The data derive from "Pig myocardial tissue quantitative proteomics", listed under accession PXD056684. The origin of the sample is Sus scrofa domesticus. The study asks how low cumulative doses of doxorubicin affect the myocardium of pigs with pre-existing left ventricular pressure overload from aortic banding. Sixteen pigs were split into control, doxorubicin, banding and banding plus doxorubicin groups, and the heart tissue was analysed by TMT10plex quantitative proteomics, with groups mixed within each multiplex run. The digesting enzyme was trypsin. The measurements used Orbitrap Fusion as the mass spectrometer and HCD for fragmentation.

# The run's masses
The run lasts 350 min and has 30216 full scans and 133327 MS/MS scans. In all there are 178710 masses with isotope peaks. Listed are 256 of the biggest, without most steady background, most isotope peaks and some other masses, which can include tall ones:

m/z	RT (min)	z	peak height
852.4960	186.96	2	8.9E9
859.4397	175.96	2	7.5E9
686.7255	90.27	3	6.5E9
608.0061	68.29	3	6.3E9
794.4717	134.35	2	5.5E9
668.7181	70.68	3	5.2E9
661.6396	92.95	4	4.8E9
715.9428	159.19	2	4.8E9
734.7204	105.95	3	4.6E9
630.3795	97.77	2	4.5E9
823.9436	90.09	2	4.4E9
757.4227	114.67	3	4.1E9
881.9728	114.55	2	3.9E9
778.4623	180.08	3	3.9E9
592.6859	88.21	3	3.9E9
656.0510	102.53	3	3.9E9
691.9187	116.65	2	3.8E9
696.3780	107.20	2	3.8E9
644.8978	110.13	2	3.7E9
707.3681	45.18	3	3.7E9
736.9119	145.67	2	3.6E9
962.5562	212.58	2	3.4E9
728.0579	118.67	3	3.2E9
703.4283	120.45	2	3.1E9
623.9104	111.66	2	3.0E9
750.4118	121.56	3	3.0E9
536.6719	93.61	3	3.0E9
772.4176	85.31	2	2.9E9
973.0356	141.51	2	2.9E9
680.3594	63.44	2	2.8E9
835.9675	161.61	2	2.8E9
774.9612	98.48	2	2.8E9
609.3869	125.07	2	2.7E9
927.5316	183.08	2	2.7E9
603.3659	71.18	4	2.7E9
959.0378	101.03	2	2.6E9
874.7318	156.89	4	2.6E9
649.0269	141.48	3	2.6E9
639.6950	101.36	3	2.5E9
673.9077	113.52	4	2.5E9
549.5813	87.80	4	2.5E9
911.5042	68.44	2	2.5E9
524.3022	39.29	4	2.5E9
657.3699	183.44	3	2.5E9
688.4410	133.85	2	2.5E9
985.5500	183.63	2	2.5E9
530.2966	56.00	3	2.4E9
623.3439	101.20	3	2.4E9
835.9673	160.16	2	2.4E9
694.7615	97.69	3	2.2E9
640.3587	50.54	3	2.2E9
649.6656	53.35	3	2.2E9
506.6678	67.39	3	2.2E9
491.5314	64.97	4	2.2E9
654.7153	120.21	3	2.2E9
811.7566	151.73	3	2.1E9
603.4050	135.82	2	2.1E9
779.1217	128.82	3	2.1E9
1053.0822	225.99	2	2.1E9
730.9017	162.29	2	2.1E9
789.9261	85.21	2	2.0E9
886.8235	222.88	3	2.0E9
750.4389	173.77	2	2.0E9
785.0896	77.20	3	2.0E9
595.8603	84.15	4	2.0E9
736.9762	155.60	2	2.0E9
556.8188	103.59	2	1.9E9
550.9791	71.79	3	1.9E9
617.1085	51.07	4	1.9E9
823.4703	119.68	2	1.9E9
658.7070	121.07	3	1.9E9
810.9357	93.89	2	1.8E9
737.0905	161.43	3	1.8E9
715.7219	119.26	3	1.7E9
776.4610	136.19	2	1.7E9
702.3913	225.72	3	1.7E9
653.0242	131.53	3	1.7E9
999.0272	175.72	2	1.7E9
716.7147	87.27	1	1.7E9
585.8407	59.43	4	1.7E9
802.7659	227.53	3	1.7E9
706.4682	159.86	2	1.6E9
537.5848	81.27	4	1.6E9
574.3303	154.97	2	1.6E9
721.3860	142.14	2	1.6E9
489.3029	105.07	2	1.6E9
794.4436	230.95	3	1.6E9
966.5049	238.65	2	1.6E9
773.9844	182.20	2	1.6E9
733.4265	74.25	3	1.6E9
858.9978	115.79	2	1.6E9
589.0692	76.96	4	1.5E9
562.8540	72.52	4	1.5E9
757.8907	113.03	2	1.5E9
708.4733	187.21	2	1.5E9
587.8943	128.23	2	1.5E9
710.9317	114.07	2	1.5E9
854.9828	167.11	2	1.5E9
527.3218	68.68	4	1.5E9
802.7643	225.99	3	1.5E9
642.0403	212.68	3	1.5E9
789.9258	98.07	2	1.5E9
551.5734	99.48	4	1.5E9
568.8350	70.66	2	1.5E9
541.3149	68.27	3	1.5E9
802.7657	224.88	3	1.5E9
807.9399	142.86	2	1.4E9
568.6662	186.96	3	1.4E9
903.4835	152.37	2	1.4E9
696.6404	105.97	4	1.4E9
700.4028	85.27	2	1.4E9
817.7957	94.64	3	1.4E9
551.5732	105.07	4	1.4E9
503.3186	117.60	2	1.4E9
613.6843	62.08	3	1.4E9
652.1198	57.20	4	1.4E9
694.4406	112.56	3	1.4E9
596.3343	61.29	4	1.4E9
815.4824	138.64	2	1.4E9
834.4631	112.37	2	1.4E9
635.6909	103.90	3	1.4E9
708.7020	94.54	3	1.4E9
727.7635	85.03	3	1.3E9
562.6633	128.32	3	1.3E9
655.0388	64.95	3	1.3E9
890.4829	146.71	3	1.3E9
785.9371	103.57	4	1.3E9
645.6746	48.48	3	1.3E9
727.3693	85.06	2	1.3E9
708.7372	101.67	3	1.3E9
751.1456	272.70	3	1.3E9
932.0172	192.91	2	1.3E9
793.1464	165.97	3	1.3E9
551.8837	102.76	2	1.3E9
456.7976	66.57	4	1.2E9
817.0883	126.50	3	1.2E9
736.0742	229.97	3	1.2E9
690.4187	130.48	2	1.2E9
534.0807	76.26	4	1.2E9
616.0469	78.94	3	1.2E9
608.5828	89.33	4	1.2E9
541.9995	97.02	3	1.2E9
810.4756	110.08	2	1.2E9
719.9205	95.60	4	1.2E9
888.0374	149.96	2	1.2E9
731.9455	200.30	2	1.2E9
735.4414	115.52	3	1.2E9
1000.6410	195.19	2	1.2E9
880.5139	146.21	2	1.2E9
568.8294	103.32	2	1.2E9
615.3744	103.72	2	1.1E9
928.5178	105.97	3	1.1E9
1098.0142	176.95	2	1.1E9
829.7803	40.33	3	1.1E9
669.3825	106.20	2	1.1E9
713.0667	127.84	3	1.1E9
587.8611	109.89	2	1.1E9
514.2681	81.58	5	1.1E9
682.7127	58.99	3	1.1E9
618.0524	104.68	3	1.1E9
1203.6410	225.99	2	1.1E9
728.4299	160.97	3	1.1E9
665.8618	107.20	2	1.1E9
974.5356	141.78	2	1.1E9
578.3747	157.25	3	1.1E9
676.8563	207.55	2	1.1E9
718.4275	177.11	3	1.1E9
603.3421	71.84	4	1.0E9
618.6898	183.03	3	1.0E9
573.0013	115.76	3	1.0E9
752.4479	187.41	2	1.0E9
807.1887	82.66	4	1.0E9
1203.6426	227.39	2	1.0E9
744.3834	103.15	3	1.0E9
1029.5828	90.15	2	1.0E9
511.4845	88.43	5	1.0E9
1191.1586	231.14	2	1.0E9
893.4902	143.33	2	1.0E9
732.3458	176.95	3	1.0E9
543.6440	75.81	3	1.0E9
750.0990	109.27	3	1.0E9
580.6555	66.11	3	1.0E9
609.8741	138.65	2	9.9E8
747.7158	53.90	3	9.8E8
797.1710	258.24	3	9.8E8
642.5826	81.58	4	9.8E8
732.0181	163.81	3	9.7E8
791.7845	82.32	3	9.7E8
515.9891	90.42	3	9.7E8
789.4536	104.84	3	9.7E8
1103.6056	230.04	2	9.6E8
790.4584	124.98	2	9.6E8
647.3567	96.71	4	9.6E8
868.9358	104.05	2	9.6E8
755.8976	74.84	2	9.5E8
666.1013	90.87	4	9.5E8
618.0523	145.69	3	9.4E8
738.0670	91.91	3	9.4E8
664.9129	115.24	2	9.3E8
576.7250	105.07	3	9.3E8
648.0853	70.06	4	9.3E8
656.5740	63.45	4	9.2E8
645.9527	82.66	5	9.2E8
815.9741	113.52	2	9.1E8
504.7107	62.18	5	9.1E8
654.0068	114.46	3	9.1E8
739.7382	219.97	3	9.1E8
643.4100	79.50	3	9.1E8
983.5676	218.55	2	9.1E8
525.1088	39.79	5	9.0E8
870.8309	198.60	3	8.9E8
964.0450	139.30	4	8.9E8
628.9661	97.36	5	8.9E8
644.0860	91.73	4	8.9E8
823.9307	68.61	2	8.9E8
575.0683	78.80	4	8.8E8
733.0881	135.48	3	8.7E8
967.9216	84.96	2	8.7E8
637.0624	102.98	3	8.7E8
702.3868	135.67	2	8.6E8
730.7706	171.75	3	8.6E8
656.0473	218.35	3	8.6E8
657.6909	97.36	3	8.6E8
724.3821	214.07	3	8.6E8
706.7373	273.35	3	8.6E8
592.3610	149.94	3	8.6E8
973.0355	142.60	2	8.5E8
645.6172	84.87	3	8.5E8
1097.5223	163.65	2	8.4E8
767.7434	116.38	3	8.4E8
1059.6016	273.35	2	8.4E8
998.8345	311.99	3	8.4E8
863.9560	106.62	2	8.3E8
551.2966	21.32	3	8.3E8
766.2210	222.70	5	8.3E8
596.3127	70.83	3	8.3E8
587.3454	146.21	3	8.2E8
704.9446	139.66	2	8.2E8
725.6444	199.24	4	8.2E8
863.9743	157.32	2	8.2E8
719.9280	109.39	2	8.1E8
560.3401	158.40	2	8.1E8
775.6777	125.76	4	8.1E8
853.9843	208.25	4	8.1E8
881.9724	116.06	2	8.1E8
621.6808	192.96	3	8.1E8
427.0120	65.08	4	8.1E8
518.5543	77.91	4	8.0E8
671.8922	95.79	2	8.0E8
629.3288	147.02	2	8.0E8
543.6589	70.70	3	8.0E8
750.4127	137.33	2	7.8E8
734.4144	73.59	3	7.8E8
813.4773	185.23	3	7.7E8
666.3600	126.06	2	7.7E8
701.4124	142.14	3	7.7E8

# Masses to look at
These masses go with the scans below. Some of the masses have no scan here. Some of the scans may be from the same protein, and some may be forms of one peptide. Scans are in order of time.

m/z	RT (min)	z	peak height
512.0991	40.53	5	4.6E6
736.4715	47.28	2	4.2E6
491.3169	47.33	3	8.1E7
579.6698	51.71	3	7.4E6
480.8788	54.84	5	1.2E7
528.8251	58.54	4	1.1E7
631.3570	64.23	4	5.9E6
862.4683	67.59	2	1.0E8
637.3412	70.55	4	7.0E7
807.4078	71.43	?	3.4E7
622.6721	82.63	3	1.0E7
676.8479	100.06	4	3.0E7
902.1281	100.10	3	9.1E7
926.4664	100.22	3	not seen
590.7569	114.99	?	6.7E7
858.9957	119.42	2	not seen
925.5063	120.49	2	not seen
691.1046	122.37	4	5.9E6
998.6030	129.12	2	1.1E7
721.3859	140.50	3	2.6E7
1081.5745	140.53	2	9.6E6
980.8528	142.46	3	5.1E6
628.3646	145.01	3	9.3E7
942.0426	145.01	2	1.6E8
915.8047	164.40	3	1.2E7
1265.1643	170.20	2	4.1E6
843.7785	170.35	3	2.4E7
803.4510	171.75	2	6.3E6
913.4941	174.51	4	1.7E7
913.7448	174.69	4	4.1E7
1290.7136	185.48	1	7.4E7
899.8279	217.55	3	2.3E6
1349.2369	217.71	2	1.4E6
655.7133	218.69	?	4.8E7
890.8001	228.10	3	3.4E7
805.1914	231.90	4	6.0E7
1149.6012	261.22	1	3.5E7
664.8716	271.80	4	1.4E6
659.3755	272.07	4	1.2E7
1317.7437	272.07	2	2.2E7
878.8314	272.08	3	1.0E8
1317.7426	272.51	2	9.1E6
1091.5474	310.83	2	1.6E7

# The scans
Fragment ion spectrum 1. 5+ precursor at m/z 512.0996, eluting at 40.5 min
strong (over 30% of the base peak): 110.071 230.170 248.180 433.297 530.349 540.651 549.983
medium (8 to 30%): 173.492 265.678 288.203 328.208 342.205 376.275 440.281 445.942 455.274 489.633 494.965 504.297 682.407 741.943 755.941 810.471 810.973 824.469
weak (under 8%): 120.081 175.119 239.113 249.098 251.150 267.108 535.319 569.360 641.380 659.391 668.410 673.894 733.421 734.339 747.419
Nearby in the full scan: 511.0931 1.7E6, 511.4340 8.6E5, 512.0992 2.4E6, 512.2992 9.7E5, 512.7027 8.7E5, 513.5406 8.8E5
Fragment annotation: y1 at 376.28, y2 at 433.30, y3 at 530.35, y3++ at 265.68, y4 at 659.39, y6++ at 455.27, b4++ at 342.21, b6++ at 569.36, b8++ at 682.41, b9++ at 755.94, b9+++ at 504.30, b10++ at 824.47, b10+++ at 549.98, y4-H2O at 641.38, b2-NH3 at 440.28, b8-NH3++ at 673.89, HE-CO internal at 239.11, HE-H2O internal at 249.10, HI internal at 251.15, HE internal at 267.11, H immonium at 110.07, F immonium at 120.08, intact tag at 230.17
Candidate peptides:
  (tmt)-RAPEPK(tmt)PEFHIHEPGK(tmt) | very high, 99%
From: Titin (A0A8D1CN76)

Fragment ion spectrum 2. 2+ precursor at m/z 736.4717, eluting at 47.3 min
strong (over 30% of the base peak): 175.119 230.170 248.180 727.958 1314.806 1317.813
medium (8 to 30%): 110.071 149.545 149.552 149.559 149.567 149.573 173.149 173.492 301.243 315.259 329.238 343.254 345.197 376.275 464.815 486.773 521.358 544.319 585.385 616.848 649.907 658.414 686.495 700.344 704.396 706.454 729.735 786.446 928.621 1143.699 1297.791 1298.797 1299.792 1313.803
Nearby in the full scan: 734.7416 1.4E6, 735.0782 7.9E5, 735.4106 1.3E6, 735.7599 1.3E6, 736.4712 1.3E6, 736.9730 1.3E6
Fragment annotation: y1 at 175.12, y4 at 544.32, y6 at 786.45, y7 at 1143.70, b1 at 329.24, b2 at 686.50, b4 at 928.62, b4++ at 464.82, b5++ at 521.36, b6++ at 585.39, a1 at 301.24, prec-NH3++ at 727.96, intact tag at 230.17
Candidate peptides:
  (tmt)-VK(tmt)LEIQQR | very high, 99%
From: Titin (A0A8D1CN76)

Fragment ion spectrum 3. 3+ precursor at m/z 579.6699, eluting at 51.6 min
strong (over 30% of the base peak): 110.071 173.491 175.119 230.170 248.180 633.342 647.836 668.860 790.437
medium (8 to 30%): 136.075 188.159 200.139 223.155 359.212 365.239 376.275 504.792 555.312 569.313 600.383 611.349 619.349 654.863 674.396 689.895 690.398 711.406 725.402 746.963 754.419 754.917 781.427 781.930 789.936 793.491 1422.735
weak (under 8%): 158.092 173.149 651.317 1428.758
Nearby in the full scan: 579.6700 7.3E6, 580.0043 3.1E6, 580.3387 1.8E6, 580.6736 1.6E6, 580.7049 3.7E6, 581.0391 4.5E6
Fragment annotation: y1 at 175.12, y5 at 600.38, y9++ at 689.90, b1 at 359.21, b3 at 651.32, b4++ at 504.79, b5++ at 569.31, b6++ at 633.34, b7++ at 668.86, b8++ at 725.40, y1-NH3 at 158.09, Y immonium at 136.08, intact tag at 230.17, y9++ iso1 at 690.40
Candidate peptides:
  (tmt)-EYEK(tmt)EQALIR | very high, 99%
From: Titin (A0A8D1CN76)

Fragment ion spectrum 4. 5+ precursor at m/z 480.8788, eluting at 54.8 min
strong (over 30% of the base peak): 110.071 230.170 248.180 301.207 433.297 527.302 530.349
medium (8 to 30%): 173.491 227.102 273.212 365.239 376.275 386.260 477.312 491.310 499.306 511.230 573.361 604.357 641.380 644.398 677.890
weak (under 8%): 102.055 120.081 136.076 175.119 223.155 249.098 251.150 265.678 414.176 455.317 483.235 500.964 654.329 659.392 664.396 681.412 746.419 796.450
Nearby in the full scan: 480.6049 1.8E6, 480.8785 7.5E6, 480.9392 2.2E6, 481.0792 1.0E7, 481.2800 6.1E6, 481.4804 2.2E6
Against scan 1, the neutral mass is about 156.10 Da lighter. The peaks in common include scan 1's y1, y2, y3, y3++ and y4. Shifted by that mass, divided by the ion's charge: scan 1's b6++ to 491.31 (b5++ here), b8++ to 604.36 (b7++ here), b9++ to 677.89 (b8++ here), b10++ to 746.42 (b9++ here).
Fragment annotation: y1 at 376.28, y2 at 433.30, y3 at 530.35, y3++ at 265.68, y4 at 659.39, y5 at 796.45, b1 at 301.21, b3 at 527.30, b5++ at 491.31, b7++ at 604.36, b8++ at 677.89, b9++ at 746.42, y4-H2O at 641.38, a1 at 273.21, a3 at 499.31, HI-CO internal at 223.16, PE internal at 227.10, HI internal at 251.15, EFH internal at 414.18, PK(tmt) internal at 455.32, PEFH internal at 511.23, PEPK(tmt) internal at 681.41, E immonium at 102.06, H immonium at 110.07, F immonium at 120.08, intact tag at 230.17
Candidate peptides:
  (tmt)-APEPK(tmt)PEFHIHEPGK(tmt) | very high, 99%
From: Titin (A0A8D1CN76)

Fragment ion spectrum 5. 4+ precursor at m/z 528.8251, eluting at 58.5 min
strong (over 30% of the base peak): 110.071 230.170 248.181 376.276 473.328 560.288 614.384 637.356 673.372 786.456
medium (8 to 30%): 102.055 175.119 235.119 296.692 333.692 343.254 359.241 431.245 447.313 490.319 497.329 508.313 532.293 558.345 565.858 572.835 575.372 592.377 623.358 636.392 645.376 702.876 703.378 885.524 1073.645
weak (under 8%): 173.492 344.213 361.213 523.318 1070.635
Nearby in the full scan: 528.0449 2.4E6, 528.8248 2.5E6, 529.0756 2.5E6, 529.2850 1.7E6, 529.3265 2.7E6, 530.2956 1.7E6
Fragment annotation: y1 at 376.28, y2 at 473.33, y3 at 636.39, y4++ at 497.33, y5++ at 565.86, y6++ at 614.38, b1 at 344.21, b2 at 431.25, b3 at 560.29, b4 at 673.37, b5 at 786.46, b6 at 885.52, a3 at 532.29, a4 at 645.38, PH internal at 235.12, PHK(tmt) internal at 592.38, E immonium at 102.06, H immonium at 110.07, intact tag at 230.17
Candidate peptides:
  (tmt)-NSEIIVPHK(tmt)YPK(tmt) | very high, 99%
From: Titin (A0A8D1CN76)

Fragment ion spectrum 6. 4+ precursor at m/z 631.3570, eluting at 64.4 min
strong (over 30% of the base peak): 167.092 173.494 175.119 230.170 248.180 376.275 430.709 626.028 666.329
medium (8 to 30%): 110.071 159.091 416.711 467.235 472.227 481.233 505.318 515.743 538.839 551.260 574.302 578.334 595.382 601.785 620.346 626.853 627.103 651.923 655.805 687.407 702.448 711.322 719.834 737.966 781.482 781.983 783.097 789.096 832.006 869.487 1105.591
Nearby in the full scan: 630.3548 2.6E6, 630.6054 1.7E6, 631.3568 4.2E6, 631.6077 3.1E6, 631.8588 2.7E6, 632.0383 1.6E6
Fragment annotation: y1 at 376.28, y2 at 505.32, y3 at 620.35, y5++ at 538.84, y6++ at 595.38, y7++ at 651.92, y8++ at 702.45, y9++ at 737.97, y10++ at 781.48, y11++ at 832.01, b4 at 666.33, b5++ at 430.71, b6++ at 481.23, b6-H2O++ at 472.23, b7-H2O++ at 515.74, b8-H2O++ at 551.26, b9-H2O++ at 601.79, prec-H2O++++ at 626.85, prec-NH3++++ at 627.10, H immonium at 110.07, intact tag at 230.17, y10++ iso1 at 781.98
Candidate peptides:
  (tmt)-YGTDH(cam)TSATLIVK(tmt)DEK(tmt) | high, 90%
From: Titin (A0A8D1CN76)

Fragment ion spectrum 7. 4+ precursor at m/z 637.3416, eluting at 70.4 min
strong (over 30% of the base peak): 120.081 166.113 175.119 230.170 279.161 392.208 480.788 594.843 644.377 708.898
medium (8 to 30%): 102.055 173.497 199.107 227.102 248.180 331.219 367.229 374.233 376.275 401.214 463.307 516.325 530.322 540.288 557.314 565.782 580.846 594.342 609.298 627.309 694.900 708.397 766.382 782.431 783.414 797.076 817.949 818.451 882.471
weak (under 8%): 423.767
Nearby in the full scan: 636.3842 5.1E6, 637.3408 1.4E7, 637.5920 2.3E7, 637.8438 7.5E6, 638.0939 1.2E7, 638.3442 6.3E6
Fragment annotation: y1 at 175.12, y2 at 331.22, y2++ at 166.11, y4 at 557.31, y4++ at 279.16, y6 at 783.41, y6++ at 392.21, y9++ at 565.78, b2++ at 374.23, b3++ at 423.77, b4++ at 480.79, b5++ at 530.32, b6++ at 594.84, b7++ at 644.38, b8++ at 708.90, b9++ at 782.43, b10++ at 817.95, b11++ at 882.47, y4-NH3 at 540.29, y6-NH3 at 766.38, EP-CO internal at 199.11, EP internal at 227.10, PEPER internal at 609.30, E immonium at 102.06, F immonium at 120.08, intact tag at 230.17, b10++ iso1 at 818.45
Candidate peptides:
  (tmt)-C(cam)K(tmt)VNVEVEFAEPEPERR | very high, 99%
From: Titin (A0A8D1CN76)

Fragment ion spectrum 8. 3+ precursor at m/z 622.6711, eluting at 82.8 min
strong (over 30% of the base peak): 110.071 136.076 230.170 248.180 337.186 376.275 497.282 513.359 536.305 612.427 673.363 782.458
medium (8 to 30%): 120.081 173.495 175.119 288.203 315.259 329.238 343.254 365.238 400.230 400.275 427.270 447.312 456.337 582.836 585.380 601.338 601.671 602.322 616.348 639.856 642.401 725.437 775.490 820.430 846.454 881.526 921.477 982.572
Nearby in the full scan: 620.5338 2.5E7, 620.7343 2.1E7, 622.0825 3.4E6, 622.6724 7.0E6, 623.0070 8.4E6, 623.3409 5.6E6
Fragment annotation: y1 at 376.28, y2 at 536.31, y3 at 673.36, y3++ at 337.19, y4 at 820.43, y5 at 921.48, b1 at 343.25, b2 at 456.34, b3 at 585.38, b4 at 642.40, b6 at 846.45, b5-CH4SO at 725.44, b6-CH4SO at 782.46, b7-CH4SO at 881.53, b8-CH4SO at 982.57, a1 at 315.26, prec-CH4SO+++ at 601.34, H immonium at 110.07, F immonium at 120.08, intact tag at 230.17, prec-CH4SO+++ iso1 at 601.67
Candidate peptides:
  (tmt)-ILEGM(ox)GVTFHC(cam)K(tmt) | very high, 99%
From: Titin (A0A8D1CN76)

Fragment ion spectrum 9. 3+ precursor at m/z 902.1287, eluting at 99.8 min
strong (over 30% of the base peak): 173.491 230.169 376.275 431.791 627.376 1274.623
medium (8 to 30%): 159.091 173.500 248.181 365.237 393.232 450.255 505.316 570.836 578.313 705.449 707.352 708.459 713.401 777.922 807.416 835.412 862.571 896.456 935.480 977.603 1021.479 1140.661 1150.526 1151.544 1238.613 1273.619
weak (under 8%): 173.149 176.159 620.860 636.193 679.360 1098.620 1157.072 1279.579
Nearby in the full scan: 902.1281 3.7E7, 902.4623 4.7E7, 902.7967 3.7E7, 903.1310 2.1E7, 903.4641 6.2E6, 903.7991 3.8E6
Fragment annotation: y1 at 376.28, y2 at 505.32, y3 at 862.57, y3++ at 431.79, y4 at 977.60, y5 at 1140.66, y5++ at 570.84, y6++ at 627.38, y8++ at 713.40, y9++ at 777.92, y11++ at 935.48, b1 at 393.23, b2 at 450.26, b3 at 578.31, b4 at 707.35, b5 at 835.41, b7 at 1150.53, b8 at 1279.58, a1 at 365.24, a4 at 679.36, a5 at 807.42, prec-NH3+++ at 896.46, W immonium at 159.09, intact tag at 230.17
Candidate peptides:
  (tmt)-YGQEQWEEGDLYDK(tmt)EK(tmt) | very high, 99%
From: Titin (A0A8D1CN76)

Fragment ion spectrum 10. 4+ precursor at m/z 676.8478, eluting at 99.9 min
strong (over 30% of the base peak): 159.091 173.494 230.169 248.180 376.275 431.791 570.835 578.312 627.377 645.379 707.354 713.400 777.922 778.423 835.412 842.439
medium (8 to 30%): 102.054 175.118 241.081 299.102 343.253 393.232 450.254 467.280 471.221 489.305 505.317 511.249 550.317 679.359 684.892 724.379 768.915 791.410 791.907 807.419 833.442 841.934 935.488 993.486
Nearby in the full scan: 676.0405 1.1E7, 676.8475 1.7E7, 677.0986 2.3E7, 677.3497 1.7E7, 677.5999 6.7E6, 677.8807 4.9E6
Same neutral mass as scan 9, in a different charge state and at about the same time. Recurring here: scan 9's y1, y2, y3++, y5++, y6++, y8++, y9++ and y11++.
Fragment annotation: y1 at 376.28, y2 at 505.32, y3++ at 431.79, y4++ at 489.31, y5++ at 570.84, y6++ at 627.38, y7++ at 684.89, y8++ at 713.40, y9++ at 777.92, y10++ at 842.44, y11++ at 935.49, b1 at 393.23, b2 at 450.25, b3 at 578.31, b4 at 707.35, b5 at 835.41, y9-H2O++ at 768.92, y10-H2O++ at 833.44, a3 at 550.32, a4 at 679.36, a5 at 807.42, E immonium at 102.05, W immonium at 159.09, intact tag at 230.17, y9++ iso1 at 778.42
Candidate peptides:
  (tmt)-YGQEQWEEGDLYDK(tmt)EK(tmt) | very high, 99%
From: Titin (A0A8D1CN76)

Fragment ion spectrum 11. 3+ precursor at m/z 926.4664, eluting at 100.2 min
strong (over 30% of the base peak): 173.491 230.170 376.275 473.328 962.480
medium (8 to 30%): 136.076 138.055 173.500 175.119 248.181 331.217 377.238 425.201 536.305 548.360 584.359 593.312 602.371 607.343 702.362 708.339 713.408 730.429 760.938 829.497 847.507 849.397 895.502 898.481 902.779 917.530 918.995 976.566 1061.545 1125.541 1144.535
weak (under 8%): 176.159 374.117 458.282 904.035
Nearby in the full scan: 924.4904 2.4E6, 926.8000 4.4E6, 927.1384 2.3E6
Fragment annotation: y1 at 376.28, y2 at 473.33, y3 at 602.37, y4 at 730.43, y5 at 829.50, y6 at 976.57, b4 at 702.36, b5 at 849.40, b6 at 962.48, b7 at 1125.54, y3-H2O at 584.36, y4-NH3 at 713.41, b6-CH4SO at 898.48, b7-CH4SO at 1061.55, Y immonium at 136.08, intact tag at 230.17
Candidate peptides:
  (tmt)-SQQEM(ox)LYQTQM(ox)TAFVQEPK(tmt) | very high, 99%
From: Titin (A0A8D1CN76)
Likely interfering peptide: (tmt)-FTDDTFC(cam)EAC(cam)K(tmt) (2+), giving y2 at 536.31, b3 at 593.31, y3 at 607.34, b4 at 708.34, y7 at 1144.54

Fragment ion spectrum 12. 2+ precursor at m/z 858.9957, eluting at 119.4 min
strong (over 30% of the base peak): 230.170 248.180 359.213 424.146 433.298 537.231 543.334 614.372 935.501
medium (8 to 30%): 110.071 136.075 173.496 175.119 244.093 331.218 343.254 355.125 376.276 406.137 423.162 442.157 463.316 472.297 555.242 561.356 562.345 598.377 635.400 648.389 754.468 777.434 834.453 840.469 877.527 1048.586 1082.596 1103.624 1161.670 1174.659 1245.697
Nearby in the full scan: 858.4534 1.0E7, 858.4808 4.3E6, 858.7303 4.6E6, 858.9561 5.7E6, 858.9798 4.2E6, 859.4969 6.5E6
Fragment annotation: y1 at 175.12, y5 at 635.40, y7 at 877.53, y9 at 1103.62, y10 at 1174.66, y11 at 1245.70, b1 at 359.21, b2 at 472.30, b3 at 543.33, b4 at 614.37, b6 at 840.47, b8 at 1082.60, a1 at 331.22, H immonium at 110.07, intact tag at 230.17
Candidate peptides:
  (tmt)-EIAAPELEPLHLR | very high, 99%
From: Titin (A0A8D1CN76)

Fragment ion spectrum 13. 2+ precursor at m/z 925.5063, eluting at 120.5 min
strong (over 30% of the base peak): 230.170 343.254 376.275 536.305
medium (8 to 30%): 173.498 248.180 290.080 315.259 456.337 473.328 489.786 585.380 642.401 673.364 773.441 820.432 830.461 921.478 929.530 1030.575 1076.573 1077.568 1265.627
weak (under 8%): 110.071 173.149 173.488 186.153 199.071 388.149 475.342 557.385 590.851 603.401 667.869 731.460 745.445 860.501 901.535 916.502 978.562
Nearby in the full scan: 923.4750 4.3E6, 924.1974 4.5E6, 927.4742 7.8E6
Compared with scan 8, the neutral mass is about 15.99 Da lighter. Recurring here: that scan's b2, b3, b4, y1, y2, y3, y4 and y5. Moved by the same mass: that scan's b6 to 830.46.
Fragment annotation: y1 at 376.28, y2 at 536.31, y3 at 673.36, y4 at 820.43, y5 at 921.48, y7 at 1077.57, y9 at 1265.63, b1 at 343.25, b2 at 456.34, b3 at 585.38, b4 at 642.40, b5 at 773.44, b6 at 830.46, b7 at 929.53, b8 at 1030.58, a1 at 315.26, a3 at 557.39, a5 at 745.45, a7 at 901.54, prec-H2O++ at 916.50, H immonium at 110.07, intact tag at 230.17
Candidate peptides:
  (tmt)-ILEGMGVTFHC(cam)K(tmt) | very high, 99%
From: Titin (A0A8D1CN76)

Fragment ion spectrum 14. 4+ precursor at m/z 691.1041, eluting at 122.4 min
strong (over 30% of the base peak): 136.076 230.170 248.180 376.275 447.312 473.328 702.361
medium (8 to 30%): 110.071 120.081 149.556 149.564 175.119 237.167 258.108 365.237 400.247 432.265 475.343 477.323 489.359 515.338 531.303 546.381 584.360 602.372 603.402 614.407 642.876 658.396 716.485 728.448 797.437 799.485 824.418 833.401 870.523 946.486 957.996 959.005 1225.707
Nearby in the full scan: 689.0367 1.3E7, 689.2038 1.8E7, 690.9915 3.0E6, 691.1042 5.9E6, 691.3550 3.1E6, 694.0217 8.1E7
Relative to scan 11, the neutral mass is about 15.99 Da lighter. The peaks in common include that scan's b4, y1, y2 and y3. Shifted by that mass: scan 11's b5 to 833.40, b6 to 946.49.
Fragment annotation: y1 at 376.28, y2 at 473.33, y2++ at 237.17, y3 at 602.37, b4 at 702.36, b5 at 833.40, b6 at 946.49, y3-H2O at 584.36, F immonium at 120.08, Y immonium at 136.08, intact tag at 230.17
Candidate peptides:
  (tmt)-SQQEMLYQTQM(ox)TAFVQEPK(tmt) | high, 90%
From: Titin (A0A8D1CN76)

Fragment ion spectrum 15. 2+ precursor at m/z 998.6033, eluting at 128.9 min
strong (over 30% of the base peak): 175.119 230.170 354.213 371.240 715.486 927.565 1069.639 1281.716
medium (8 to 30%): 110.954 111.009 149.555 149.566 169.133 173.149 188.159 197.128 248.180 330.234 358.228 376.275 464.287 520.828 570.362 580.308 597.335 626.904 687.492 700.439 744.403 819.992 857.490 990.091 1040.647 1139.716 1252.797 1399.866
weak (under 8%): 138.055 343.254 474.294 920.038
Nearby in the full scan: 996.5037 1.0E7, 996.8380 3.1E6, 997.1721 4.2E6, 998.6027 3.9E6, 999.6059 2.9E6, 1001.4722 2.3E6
Fragment annotation: y1 at 175.12, y3 at 371.24, y5 at 597.34, y6 at 744.40, y7 at 857.49, y9 at 1069.64, y11 at 1281.72, y12++ at 819.99, b1 at 358.23, b2 at 715.49, b4 at 927.57, b5 at 1040.65, b6 at 1139.72, b6++ at 570.36, b7 at 1252.80, b7++ at 626.90, b8 at 1399.87, b8++ at 700.44, y3-NH3 at 354.21, y5-NH3 at 580.31, a1 at 330.23, a2 at 687.49, prec-NH3++ at 990.09, PV-CO internal at 169.13, PV internal at 197.13, intact tag at 230.17
Candidate peptides:
  (tmt)-QK(tmt)PDIVLFPEPVR | very high, 99%
From: Titin (A0A8D1CN76)

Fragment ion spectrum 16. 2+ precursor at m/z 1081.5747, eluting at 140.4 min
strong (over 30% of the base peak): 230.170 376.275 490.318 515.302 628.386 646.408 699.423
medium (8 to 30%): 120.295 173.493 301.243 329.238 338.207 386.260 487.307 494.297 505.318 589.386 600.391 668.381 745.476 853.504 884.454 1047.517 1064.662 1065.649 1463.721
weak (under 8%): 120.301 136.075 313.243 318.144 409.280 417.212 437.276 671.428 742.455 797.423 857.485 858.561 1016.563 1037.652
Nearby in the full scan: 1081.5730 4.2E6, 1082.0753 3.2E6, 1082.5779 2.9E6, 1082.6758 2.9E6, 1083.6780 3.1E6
Fragment annotation: y1 at 376.28, y2 at 505.32, y3 at 668.38, y4 at 797.42, y5 at 884.45, y6 at 1047.52, y10 at 1463.72, b1 at 329.24, b2 at 386.26, b3 at 515.30, b4 at 628.39, b5 at 699.42, b7 at 853.50, b8 at 1016.56, a1 at 301.24, a3 at 487.31, a4 at 600.39, a5 at 671.43, PGY internal at 318.14, PGYV internal at 417.21, Y immonium at 136.08, intact tag at 230.17
Candidate peptides:
  (tmt)-VGEIAPGYVYSEYEK(tmt) | very high, 99%
From: Titin (A0A8D1CN76)

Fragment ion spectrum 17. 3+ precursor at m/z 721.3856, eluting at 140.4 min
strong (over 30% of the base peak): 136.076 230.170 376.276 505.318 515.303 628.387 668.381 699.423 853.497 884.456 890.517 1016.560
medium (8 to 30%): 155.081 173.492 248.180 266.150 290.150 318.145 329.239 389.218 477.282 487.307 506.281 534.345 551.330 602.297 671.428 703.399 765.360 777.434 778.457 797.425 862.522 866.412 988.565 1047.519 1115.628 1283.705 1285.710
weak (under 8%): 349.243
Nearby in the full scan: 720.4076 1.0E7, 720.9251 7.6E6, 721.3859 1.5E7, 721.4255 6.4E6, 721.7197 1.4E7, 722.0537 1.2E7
Same neutral mass as scan 16, in a different charge state and at about the same time. The peaks in common include that scan's b7, b8, y1, y2, y3, y4, y5 and y6.
Fragment annotation: y1 at 376.28, y2 at 505.32, y3 at 668.38, y4 at 797.43, y5 at 884.46, y6 at 1047.52, b1 at 329.24, b3 at 515.30, b4 at 628.39, b5 at 699.42, b7 at 853.50, b8 at 1016.56, b9 at 1115.63, a3 at 487.31, a5 at 671.43, a8 at 988.57, PG internal at 155.08, PGY internal at 318.15, Y immonium at 136.08, intact tag at 230.17
Candidate peptides:
  (tmt)-VGEIAPGYVYSEYEK(tmt) | very high, 99%
From: Titin (A0A8D1CN76)

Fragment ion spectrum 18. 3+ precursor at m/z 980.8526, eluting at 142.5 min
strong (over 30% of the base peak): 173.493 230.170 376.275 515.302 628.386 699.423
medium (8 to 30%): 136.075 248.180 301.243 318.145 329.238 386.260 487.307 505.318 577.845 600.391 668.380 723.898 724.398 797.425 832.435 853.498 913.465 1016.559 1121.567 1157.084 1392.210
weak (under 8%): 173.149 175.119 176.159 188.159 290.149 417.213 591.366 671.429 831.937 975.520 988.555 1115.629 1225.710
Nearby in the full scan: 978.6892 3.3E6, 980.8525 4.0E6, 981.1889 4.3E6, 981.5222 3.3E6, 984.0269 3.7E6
Relative to scan 17, this peptide measures about 778.40 Da heavier. The peaks in common include scan 17's b5, b7, b8, b9, y1, y2, y3 and y4.
Fragment annotation: y1 at 376.28, y2 at 505.32, y3 at 668.38, y4 at 797.43, y5++ at 577.85, y7++ at 723.90, y9++ at 831.94, y10++ at 913.47, y14++ at 1121.57, y15++ at 1157.08, b1 at 329.24, b2 at 386.26, b3 at 515.30, b4 at 628.39, b5 at 699.42, b7 at 853.50, b8 at 1016.56, b9 at 1115.63, a1 at 301.24, a3 at 487.31, a4 at 600.39, a5 at 671.43, PGY internal at 318.15, PGYV internal at 417.21, Y immonium at 136.08, intact tag at 230.17, y7++ iso1 at 724.40, y9++ iso1 at 832.44
Candidate peptides:
  (tmt)-VGEIAPGYVYSEYEK(tmt)EYEK(tmt) | very high, 99%
From: Titin (A0A8D1CN76)

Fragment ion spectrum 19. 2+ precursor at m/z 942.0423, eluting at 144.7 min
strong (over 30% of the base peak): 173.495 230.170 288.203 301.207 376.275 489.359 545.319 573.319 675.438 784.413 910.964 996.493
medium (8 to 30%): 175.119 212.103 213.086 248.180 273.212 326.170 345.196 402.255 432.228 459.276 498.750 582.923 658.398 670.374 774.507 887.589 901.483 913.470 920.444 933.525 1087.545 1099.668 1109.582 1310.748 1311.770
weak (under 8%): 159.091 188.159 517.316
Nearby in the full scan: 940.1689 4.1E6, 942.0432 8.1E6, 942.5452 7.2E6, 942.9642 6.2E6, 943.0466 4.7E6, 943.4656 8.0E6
Fragment annotation: y1 at 376.28, y2 at 489.36, y3 at 675.44, y4 at 774.51, y5 at 887.59, y7 at 1099.67, b1 at 301.21, b2 at 402.26, b3 at 459.28, b4 at 573.32, b5 at 670.37, b6 at 784.41, b8 at 996.49, b9 at 1109.58, a1 at 273.21, prec-NH3++ at 933.53, NP internal at 212.10, PD internal at 213.09, PDI internal at 326.17, W immonium at 159.09, intact tag at 230.17
Candidate peptides:
  (tmt)-ATGNPNPDIVWLK(tmt) | very high, 99%
From: Titin (A0A8D1CN76)

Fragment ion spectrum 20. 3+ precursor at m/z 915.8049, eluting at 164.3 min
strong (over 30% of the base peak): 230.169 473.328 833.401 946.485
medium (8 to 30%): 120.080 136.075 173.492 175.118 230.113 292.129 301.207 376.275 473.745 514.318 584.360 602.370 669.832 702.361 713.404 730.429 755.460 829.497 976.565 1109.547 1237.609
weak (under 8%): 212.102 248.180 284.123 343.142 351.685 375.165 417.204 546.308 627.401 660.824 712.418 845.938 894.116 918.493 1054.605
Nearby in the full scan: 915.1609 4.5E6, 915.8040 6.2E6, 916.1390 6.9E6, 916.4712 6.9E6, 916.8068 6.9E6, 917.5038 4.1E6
Relative to scan 14, the neutral mass is about 15.99 Da lighter. The peaks in common include that scan's b4, b5, b6, y1, y2 and y3.
Fragment annotation: y1 at 376.28, y2 at 473.33, y3 at 602.37, y4 at 730.43, y5 at 829.50, y6 at 976.57, b4 at 702.36, b5 at 833.40, b6 at 946.49, b7 at 1109.55, b8 at 1237.61, y3-H2O at 584.36, y4-H2O at 712.42, y4-NH3 at 713.40, a6 at 918.49, QT-H2O internal at 212.10, QT internal at 230.11, YQ internal at 292.13, F immonium at 120.08, Y immonium at 136.08, intact tag at 230.17
Candidate peptides:
  (tmt)-SQQEMLYQTQMTAFVQEPK(tmt) | very high, 99%
From: Titin (A0A8D1CN76)
Likely interfering peptide: (tmt)-AVNIAGIGEPGEVTDAIEMK(tmt)DR (3+), giving y1 at 175.12, b3 at 514.32, b4 at 627.40, b6 at 755.46, b9 at 1054.61

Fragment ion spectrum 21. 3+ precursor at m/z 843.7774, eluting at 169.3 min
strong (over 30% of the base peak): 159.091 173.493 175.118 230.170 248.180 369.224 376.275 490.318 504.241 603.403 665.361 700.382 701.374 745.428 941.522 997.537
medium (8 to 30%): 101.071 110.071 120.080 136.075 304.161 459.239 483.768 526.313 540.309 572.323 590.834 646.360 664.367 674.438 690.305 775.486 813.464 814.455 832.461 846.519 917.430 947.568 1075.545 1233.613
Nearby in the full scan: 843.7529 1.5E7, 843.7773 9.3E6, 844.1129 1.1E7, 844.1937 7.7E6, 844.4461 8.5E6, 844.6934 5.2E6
Fragment annotation: y1 at 376.28, y2 at 490.32, y3 at 603.40, y4 at 674.44, y5 at 775.49, y6 at 846.52, y7 at 947.57, b4 at 646.36, b5 at 745.43, b6 at 832.46, b8 at 1075.55, b10 at 1233.61, b6-H2O at 814.46, Q immonium at 101.07, Y immonium at 136.08, W immonium at 159.09, intact tag at 230.17
Candidate peptides:
  (tmt)-IDSTVSQDSAWYTATAINK(tmt) | very high, 99%
From: Titin (A0A8D1CN76)
Likely interfering peptide: (tmt)-NDLQLQVQAEQDNLADAEER (3+), giving y1 at 175.12, y2 at 304.16, b2 at 459.24, y4 at 504.24, b3 at 572.32, y6 at 690.31, b4 at 700.38, b5 at 813.46, y8 at 917.43, b6 at 941.52

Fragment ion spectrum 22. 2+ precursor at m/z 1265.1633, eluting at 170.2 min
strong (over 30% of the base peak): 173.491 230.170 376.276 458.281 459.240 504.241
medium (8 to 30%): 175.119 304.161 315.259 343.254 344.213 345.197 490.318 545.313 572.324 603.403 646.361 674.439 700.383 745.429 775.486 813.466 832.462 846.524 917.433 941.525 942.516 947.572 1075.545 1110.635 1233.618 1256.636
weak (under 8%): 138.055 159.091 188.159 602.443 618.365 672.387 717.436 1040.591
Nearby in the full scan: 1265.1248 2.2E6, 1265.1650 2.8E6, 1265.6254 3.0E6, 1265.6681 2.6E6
Same neutral mass as scan 21, in a different charge state. The peaks in common include scan 21's b10, y1, y2, y3, y4, y5, y6 and y7.
Fragment annotation: y1 at 376.28, y2 at 490.32, y3 at 603.40, y4 at 674.44, y5 at 775.49, y6 at 846.52, y7 at 947.57, y8 at 1110.64, b1 at 343.25, b2 at 458.28, b3 at 545.31, b4 at 646.36, b5 at 745.43, b6 at 832.46, b8 at 1075.55, b10 at 1233.62, b7-H2O at 942.52, a1 at 315.26, a4 at 618.37, a5 at 717.44, W immonium at 159.09, intact tag at 230.17
Candidate peptides:
  (tmt)-IDSTVSQDSAWYTATAINK(tmt) | very high, 99%
From: Titin (A0A8D1CN76)
Likely interfering peptide: (tmt)-NDLQLQVQAEQDNLADAEER (2+), giving y1 at 175.12, y2 at 304.16, b2 at 459.24, y4 at 504.24, b3 at 572.32, b4 at 700.38, b5 at 813.47, y8 at 917.43, b6 at 941.53, b7 at 1040.59

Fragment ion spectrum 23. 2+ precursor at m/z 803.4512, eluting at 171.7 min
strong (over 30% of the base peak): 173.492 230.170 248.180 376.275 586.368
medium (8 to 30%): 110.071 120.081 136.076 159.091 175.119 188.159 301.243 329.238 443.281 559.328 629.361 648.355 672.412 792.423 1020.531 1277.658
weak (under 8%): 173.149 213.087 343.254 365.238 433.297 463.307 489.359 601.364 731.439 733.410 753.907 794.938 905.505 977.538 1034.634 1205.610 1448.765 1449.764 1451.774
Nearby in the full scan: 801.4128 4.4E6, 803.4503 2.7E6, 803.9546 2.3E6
Fragment annotation: y1 at 175.12, y5 at 586.37, y8 at 977.54, y10 at 1277.66, b1 at 329.24, b2 at 443.28, b3 at 629.36, b4 at 792.42, b5 at 905.51, b6 at 1020.53, b8 at 1205.61, a1 at 301.24, a3 at 601.36, prec-NH3++ at 794.94, Y immonium at 136.08, W immonium at 159.09, intact tag at 230.17
Candidate peptides:
  (tmt)-VNWYLN(deam)GQLIR | very high, 99%
From: Titin (A0A8D1CN76)

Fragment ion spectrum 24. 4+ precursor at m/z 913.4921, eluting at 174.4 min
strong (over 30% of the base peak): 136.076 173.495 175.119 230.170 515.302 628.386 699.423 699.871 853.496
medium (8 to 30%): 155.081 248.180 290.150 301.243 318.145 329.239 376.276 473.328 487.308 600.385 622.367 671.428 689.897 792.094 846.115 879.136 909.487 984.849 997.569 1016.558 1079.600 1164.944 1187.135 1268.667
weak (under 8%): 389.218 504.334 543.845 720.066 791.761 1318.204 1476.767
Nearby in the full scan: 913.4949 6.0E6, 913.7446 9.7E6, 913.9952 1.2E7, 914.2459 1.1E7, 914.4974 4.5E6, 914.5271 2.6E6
Against scan 18, this peptide measures about 710.40 Da heavier. Recurring here: scan 18's b1, b3, b4, b5, b7 and b8. Moved by the same mass, divided by the ion's charge: that scan's y9++ to 1187.14 (y15++ here), y10++ to 1268.67 (y16++ here), y14++ to 1476.77 (y20++ here).
Fragment annotation: y1 at 175.12, y5 at 600.39, y7++ at 543.85, y9++ at 689.90, y11+++ at 622.37, y12++ at 997.57, y15++ at 1187.14, y15+++ at 791.76, y16++ at 1268.67, y16+++ at 846.12, y17++ at 1318.20, y17+++ at 879.14, y20++ at 1476.77, y20+++ at 984.85, b1 at 329.24, b3 at 515.30, b4 at 628.39, b5 at 699.42, b7 at 853.50, b8 at 1016.56, a1 at 301.24, a3 at 487.31, a5 at 671.43, PG internal at 155.08, PGY internal at 318.15, Y immonium at 136.08, intact tag at 230.17, y15+++ iso1 at 792.09
Candidate peptides:
  (tmt)-VGEIAPGYVYSEYEK(tmt)EYEK(tmt)EQALIR | very high, 99%
From: Titin (A0A8D1CN76)

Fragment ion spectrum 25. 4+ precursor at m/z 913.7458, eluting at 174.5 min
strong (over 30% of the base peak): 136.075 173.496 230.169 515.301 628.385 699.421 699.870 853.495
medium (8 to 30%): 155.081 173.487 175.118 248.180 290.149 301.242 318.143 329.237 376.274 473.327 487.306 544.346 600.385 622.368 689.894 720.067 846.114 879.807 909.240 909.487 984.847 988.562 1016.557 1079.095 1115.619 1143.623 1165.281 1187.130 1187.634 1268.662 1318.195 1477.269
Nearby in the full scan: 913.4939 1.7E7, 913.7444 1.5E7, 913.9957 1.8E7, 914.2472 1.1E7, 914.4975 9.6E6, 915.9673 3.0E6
Fragment annotation: y1 at 175.12, y5 at 600.39, y9++ at 689.89, y11+++ at 622.37, y13++ at 1079.10, y14++ at 1143.62, y15++ at 1187.13, y16++ at 1268.66, y16+++ at 846.11, y17++ at 1318.20, y20+++ at 984.85, b1 at 329.24, b3 at 515.30, b4 at 628.39, b5 at 699.42, b7 at 853.50, b8 at 1016.56, b9 at 1115.62, y12-H2O++ at 988.56, a1 at 301.24, a3 at 487.31, prec-NH3++++ at 909.24, PG internal at 155.08, PGY internal at 318.14, Y immonium at 136.08, intact tag at 230.17, prec-NH3++++ iso1 at 909.49, y15++ iso1 at 1187.63
Candidate peptides:
  (tmt)-VGEIAPGYVYSEYEK(tmt)EYEK(tmt)EQALIR isolated at M+1 | very high, 99%
From: Titin (A0A8D1CN76)

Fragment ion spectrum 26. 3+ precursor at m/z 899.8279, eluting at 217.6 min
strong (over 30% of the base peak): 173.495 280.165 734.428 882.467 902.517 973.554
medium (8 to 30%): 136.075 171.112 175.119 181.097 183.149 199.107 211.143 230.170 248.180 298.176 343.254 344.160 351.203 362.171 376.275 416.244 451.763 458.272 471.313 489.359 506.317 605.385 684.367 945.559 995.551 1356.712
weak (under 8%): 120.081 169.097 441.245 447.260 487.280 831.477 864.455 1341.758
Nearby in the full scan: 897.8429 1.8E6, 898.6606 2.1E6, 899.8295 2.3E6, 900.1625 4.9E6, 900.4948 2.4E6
Fragment annotation: y1 at 175.12, y4 at 458.27, y6 at 684.37, y8 at 882.47, y9 at 995.55, y12 at 1356.71, b1 at 343.25, b2 at 506.32, b3 at 605.39, b4 at 734.43, b5 at 831.48, b6 at 902.52, b7 at 973.55, b11 at 1341.76, y4-NH3 at 441.25, y8-H2O at 864.46, a7 at 945.56, PA internal at 169.10, PT-CO internal at 171.11, PT-H2O internal at 181.10, PL-CO internal at 183.15, PT internal at 199.11, PL internal at 211.14, PLS-H2O internal at 280.17, PLS internal at 298.18, PTY-H2O internal at 344.16, PTY internal at 362.17, Y immonium at 136.08, intact tag at 230.17
Candidate peptides:
  (tmt)-LYVEPAAPLSAPTYIPTPEPVSR | very high, 99%
From: Titin (A0A8D1CN76)

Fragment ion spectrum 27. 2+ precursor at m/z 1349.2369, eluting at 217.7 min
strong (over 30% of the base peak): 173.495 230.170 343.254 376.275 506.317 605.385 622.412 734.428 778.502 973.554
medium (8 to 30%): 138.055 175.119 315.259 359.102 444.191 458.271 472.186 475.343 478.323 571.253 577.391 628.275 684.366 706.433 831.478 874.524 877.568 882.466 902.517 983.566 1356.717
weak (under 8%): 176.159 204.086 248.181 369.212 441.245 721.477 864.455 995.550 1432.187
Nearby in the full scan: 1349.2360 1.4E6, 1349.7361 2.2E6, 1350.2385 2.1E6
The same neutral mass as scan 26, at another charge and at about the same time. Shared peaks include scan 26's b6, b7, y1, y4, y6, y8, y9 and y12.
Fragment annotation: y1 at 175.12, y4 at 458.27, y6 at 684.37, y8 at 882.47, y9 at 995.55, y12 at 1356.72, b1 at 343.25, b2 at 506.32, b3 at 605.39, b4 at 734.43, b5 at 831.48, b6 at 902.52, b7 at 973.55, y4-NH3 at 441.25, y8-H2O at 864.46, a1 at 315.26, a2 at 478.32, a3 at 577.39, a4 at 706.43, a6 at 874.52, APLS internal at 369.21, intact tag at 230.17
Candidate peptides:
  (tmt)-LYVEPAAPLSAPTYIPTPEPVSR | very high, 99%
From: Titin (A0A8D1CN76)

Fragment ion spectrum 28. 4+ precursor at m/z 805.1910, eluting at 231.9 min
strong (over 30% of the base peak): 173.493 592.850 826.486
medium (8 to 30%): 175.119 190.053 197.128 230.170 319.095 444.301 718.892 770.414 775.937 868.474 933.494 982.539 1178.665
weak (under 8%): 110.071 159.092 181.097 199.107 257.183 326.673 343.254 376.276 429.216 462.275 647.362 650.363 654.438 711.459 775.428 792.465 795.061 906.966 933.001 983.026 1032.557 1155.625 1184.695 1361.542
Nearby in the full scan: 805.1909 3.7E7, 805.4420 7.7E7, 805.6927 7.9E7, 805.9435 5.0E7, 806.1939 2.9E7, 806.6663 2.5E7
Fragment annotation: y1 at 175.12, y7 at 770.41, y9 at 1184.70, y9++ at 592.85, y10++ at 650.36, y11++ at 718.89, y12++ at 775.43, y13++ at 868.47, y14++ at 933.00, b1 at 343.25, b2 at 444.30, b4 at 654.44, b5 at 711.46, b6 at 826.49, b9 at 1155.63, TP-H2O internal at 181.10, TP internal at 199.11, PTMV internal at 429.22, H immonium at 110.07, W immonium at 159.09, intact tag at 230.17, y12++ iso1 at 775.94, y14++ iso1 at 933.49
Candidate peptides:
  (tmt)-LTPIGDPTMVVEWLHDGK(tmt)PLEAANR | very high, 99%
From: Titin (A0A8D1CN76)

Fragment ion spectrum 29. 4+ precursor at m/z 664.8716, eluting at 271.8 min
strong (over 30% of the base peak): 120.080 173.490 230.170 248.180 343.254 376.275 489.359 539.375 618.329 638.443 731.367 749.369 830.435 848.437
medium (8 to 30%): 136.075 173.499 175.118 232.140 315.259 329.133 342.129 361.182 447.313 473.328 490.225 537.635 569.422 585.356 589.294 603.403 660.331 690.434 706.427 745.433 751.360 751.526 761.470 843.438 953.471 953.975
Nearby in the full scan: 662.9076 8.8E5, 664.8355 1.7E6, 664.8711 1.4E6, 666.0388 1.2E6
Fragment annotation: y1 at 376.28, y2 at 489.36, y3 at 603.40, y4 at 690.43, y5 at 761.47, y15++ at 953.47, b1 at 343.25, b3 at 539.38, b4 at 638.44, b5 at 751.53, a1 at 315.26, PED internal at 342.13, F immonium at 120.08, Y immonium at 136.08, intact tag at 230.17, y15++ iso1 at 953.98
Candidate peptides:
  (tmt)-IPVVLPEDEGIYTAFASNIK(tmt) with a sodium ion in place of a proton (+21.982 Da); the site is not settled | low, 40%
  other | low, 60%
From: Titin (A0A8D1CN76), if the peptide is right

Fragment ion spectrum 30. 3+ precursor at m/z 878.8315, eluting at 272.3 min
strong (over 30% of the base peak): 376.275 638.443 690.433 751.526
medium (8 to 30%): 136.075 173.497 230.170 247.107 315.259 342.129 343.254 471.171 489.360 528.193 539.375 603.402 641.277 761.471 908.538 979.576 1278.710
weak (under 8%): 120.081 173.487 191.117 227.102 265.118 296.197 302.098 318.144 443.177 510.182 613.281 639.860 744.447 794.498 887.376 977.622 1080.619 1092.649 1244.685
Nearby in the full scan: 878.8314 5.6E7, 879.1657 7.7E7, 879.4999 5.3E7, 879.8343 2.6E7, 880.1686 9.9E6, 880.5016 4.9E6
Fragment annotation: y1 at 376.28, y2 at 489.36, y3 at 603.40, y4 at 690.43, y5 at 761.47, y6 at 908.54, y7 at 979.58, y8 at 1080.62, b1 at 343.25, b3 at 539.38, b4 at 638.44, b5 at 751.53, b7 at 977.62, b8 at 1092.65, b10 at 1278.71, y5-NH3 at 744.45, a1 at 315.26, PE internal at 227.10, YT-H2O internal at 247.11, YT internal at 265.12, PVV internal at 296.20, DEG internal at 302.10, PED internal at 342.13, PEDE internal at 471.17, PEDEG internal at 528.19, PEDEGI internal at 641.28, F immonium at 120.08, Y immonium at 136.08, intact tag at 230.17
Candidate peptides:
  (tmt)-IPVVLPEDEGIYTAFASNIK(tmt) | very high, 99%
From: Titin (A0A8D1CN76)

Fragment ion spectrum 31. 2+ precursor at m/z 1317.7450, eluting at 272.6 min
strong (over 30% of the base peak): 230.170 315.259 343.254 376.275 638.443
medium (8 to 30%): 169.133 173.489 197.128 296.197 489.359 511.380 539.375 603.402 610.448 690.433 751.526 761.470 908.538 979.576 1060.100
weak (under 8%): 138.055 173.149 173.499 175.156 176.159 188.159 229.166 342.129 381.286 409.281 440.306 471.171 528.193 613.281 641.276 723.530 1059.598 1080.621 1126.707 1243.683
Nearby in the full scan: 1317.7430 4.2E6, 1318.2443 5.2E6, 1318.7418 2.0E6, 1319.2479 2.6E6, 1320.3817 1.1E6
The same neutral mass as scan 30, in a different charge state and at about the same time. Recurring here: scan 30's y1, y2, y3, y4, y5, y6, y7 and y8.
Fragment annotation: y1 at 376.28, y2 at 489.36, y3 at 603.40, y4 at 690.43, y5 at 761.47, y6 at 908.54, y7 at 979.58, y8 at 1080.62, y9 at 1243.68, b1 at 343.25, b2 at 440.31, b3 at 539.38, b4 at 638.44, b5 at 751.53, a1 at 315.26, a3 at 511.38, a4 at 610.45, a5 at 723.53, PV-CO internal at 169.13, PV internal at 197.13, PVV internal at 296.20, PED internal at 342.13, PVVL internal at 409.28, PEDE internal at 471.17, PEDEG internal at 528.19, PEDEGI internal at 641.28, intact tag at 230.17
Candidate peptides:
  (tmt)-IPVVLPEDEGIYTAFASNIK(tmt) | very high, 99%
From: Titin (A0A8D1CN76)

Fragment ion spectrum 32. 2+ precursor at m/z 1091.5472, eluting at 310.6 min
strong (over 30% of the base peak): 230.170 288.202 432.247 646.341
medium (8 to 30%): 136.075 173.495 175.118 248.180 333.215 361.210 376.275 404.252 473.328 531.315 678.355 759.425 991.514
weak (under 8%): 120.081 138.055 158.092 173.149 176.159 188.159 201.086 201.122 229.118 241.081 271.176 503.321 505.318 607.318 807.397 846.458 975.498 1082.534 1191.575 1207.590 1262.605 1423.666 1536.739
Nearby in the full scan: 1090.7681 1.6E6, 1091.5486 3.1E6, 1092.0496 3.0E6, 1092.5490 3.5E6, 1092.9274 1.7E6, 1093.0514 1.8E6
Fragment annotation: y1 at 175.12, y2 at 288.20, y5 at 607.32, y6 at 678.36, y7 at 807.40, y9 at 991.51, y11 at 1207.59, y13 at 1423.67, y14 at 1536.74, b1 at 361.21, b2 at 432.25, b3 at 531.32, b4 at 646.34, b5 at 759.43, b6 at 846.46, b7 at 975.50, b9 at 1191.58, b10 at 1262.61, y1-NH3 at 158.09, y2-NH3 at 271.18, a1 at 333.22, a2 at 404.25, a3 at 503.32, prec-H2O++ at 1082.53, EA internal at 201.09, IS internal at 201.12, DI internal at 229.12, F immonium at 120.08, intact tag at 230.17
Candidate peptides:
  (tmt)-MAVDISESEAIEAGFDLR | very high, 99%
From: Titin (A0A8D1CN76)

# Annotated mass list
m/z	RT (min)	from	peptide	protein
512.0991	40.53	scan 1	(tmt)-RAPEPK(tmt)PEFHIHEPGK(tmt)	Titin (A0A8D1CN76)
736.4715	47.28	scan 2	(tmt)-VK(tmt)LEIQQR	Titin (A0A8D1CN76)
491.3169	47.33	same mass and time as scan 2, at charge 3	(tmt)-VK(tmt)LEIQQR	Titin (A0A8D1CN76)
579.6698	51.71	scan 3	(tmt)-EYEK(tmt)EQALIR	Titin (A0A8D1CN76)
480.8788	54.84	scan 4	(tmt)-APEPK(tmt)PEFHIHEPGK(tmt)	Titin (A0A8D1CN76)
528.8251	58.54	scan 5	(tmt)-NSEIIVPHK(tmt)YPK(tmt)	Titin (A0A8D1CN76)
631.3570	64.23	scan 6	(tmt)-YGTDH(cam)TSATLIVK(tmt)DEK(tmt)	Titin (A0A8D1CN76)
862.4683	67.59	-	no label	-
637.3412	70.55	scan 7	(tmt)-C(cam)K(tmt)VNVEVEFAEPEPERR	Titin (A0A8D1CN76)
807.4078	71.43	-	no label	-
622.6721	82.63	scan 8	(tmt)-ILEGM(ox)GVTFHC(cam)K(tmt)	Titin (A0A8D1CN76)
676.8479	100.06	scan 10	(tmt)-YGQEQWEEGDLYDK(tmt)EK(tmt)	Titin (A0A8D1CN76)
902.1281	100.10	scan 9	(tmt)-YGQEQWEEGDLYDK(tmt)EK(tmt)	Titin (A0A8D1CN76)
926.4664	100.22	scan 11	(tmt)-SQQEM(ox)LYQTQM(ox)TAFVQEPK(tmt)	Titin (A0A8D1CN76)
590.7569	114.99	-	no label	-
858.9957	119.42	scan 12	(tmt)-EIAAPELEPLHLR	Titin (A0A8D1CN76)
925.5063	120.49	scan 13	(tmt)-ILEGMGVTFHC(cam)K(tmt)	Titin (A0A8D1CN76)
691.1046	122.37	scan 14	(tmt)-SQQEMLYQTQM(ox)TAFVQEPK(tmt)	Titin (A0A8D1CN76)
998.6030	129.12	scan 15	(tmt)-QK(tmt)PDIVLFPEPVR	Titin (A0A8D1CN76)
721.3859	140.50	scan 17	(tmt)-VGEIAPGYVYSEYEK(tmt)	Titin (A0A8D1CN76)
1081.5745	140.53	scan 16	(tmt)-VGEIAPGYVYSEYEK(tmt)	Titin (A0A8D1CN76)
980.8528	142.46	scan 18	(tmt)-VGEIAPGYVYSEYEK(tmt)EYEK(tmt)	Titin (A0A8D1CN76)
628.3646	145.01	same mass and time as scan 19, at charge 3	(tmt)-ATGNPNPDIVWLK(tmt)	Titin (A0A8D1CN76)
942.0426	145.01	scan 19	(tmt)-ATGNPNPDIVWLK(tmt)	Titin (A0A8D1CN76)
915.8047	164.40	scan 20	(tmt)-SQQEMLYQTQMTAFVQEPK(tmt)	Titin (A0A8D1CN76)
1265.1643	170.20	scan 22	(tmt)-IDSTVSQDSAWYTATAINK(tmt)	Titin (A0A8D1CN76)
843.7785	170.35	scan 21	(tmt)-IDSTVSQDSAWYTATAINK(tmt)	Titin (A0A8D1CN76)
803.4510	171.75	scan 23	(tmt)-VNWYLN(deam)GQLIR	Titin (A0A8D1CN76)
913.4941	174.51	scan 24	(tmt)-VGEIAPGYVYSEYEK(tmt)EYEK(tmt)EQALIR	Titin (A0A8D1CN76)
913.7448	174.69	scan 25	(tmt)-VGEIAPGYVYSEYEK(tmt)EYEK(tmt)EQALIR isolated at M+1	Titin (A0A8D1CN76)
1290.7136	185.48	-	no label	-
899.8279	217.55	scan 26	(tmt)-LYVEPAAPLSAPTYIPTPEPVSR	Titin (A0A8D1CN76)
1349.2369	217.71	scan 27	(tmt)-LYVEPAAPLSAPTYIPTPEPVSR	Titin (A0A8D1CN76)
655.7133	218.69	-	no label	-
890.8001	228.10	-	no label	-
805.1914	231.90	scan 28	(tmt)-LTPIGDPTMVVEWLHDGK(tmt)PLEAANR	Titin (A0A8D1CN76)
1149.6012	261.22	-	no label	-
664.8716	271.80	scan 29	(tmt)-IPVVLPEDEGIYTAFASNIK(tmt) with a sodium ion in place of a proton (+21.982 Da); the site is not settled (only a guess)	Titin (A0A8D1CN76), if the peptide is right
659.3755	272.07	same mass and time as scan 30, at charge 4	(tmt)-IPVVLPEDEGIYTAFASNIK(tmt)	Titin (A0A8D1CN76)
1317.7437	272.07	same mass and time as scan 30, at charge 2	(tmt)-IPVVLPEDEGIYTAFASNIK(tmt)	Titin (A0A8D1CN76)
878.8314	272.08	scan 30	(tmt)-IPVVLPEDEGIYTAFASNIK(tmt)	Titin (A0A8D1CN76)
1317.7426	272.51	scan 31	(tmt)-IPVVLPEDEGIYTAFASNIK(tmt)	Titin (A0A8D1CN76)
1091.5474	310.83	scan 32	(tmt)-MAVDISESEAIEAGFDLR	Titin (A0A8D1CN76)

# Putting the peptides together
- Scans 1, 2, 3, 4, 5, 6, 7, 8, 9, 10, 11, 12, 13, 14, 15, 16, 17, 18, 19, 20, 21, 22, 23, 24, 25, 26, 27, 28, 30, 31 and 32: 22 peptides of Titin (A0A8D1CN76). These scans cover residues 1127-1170, 1223-1240, 1246-1257, 1295-1314, 1323-1345, 1518-1542, 1556-1574, 1582-1598, 1610-1638, 1665-1689, 1722-1737, 1778-1790, 1811-1821, 1864-1871 and 1880-1895 of its 27023 residues. Scan 29 may belong here too.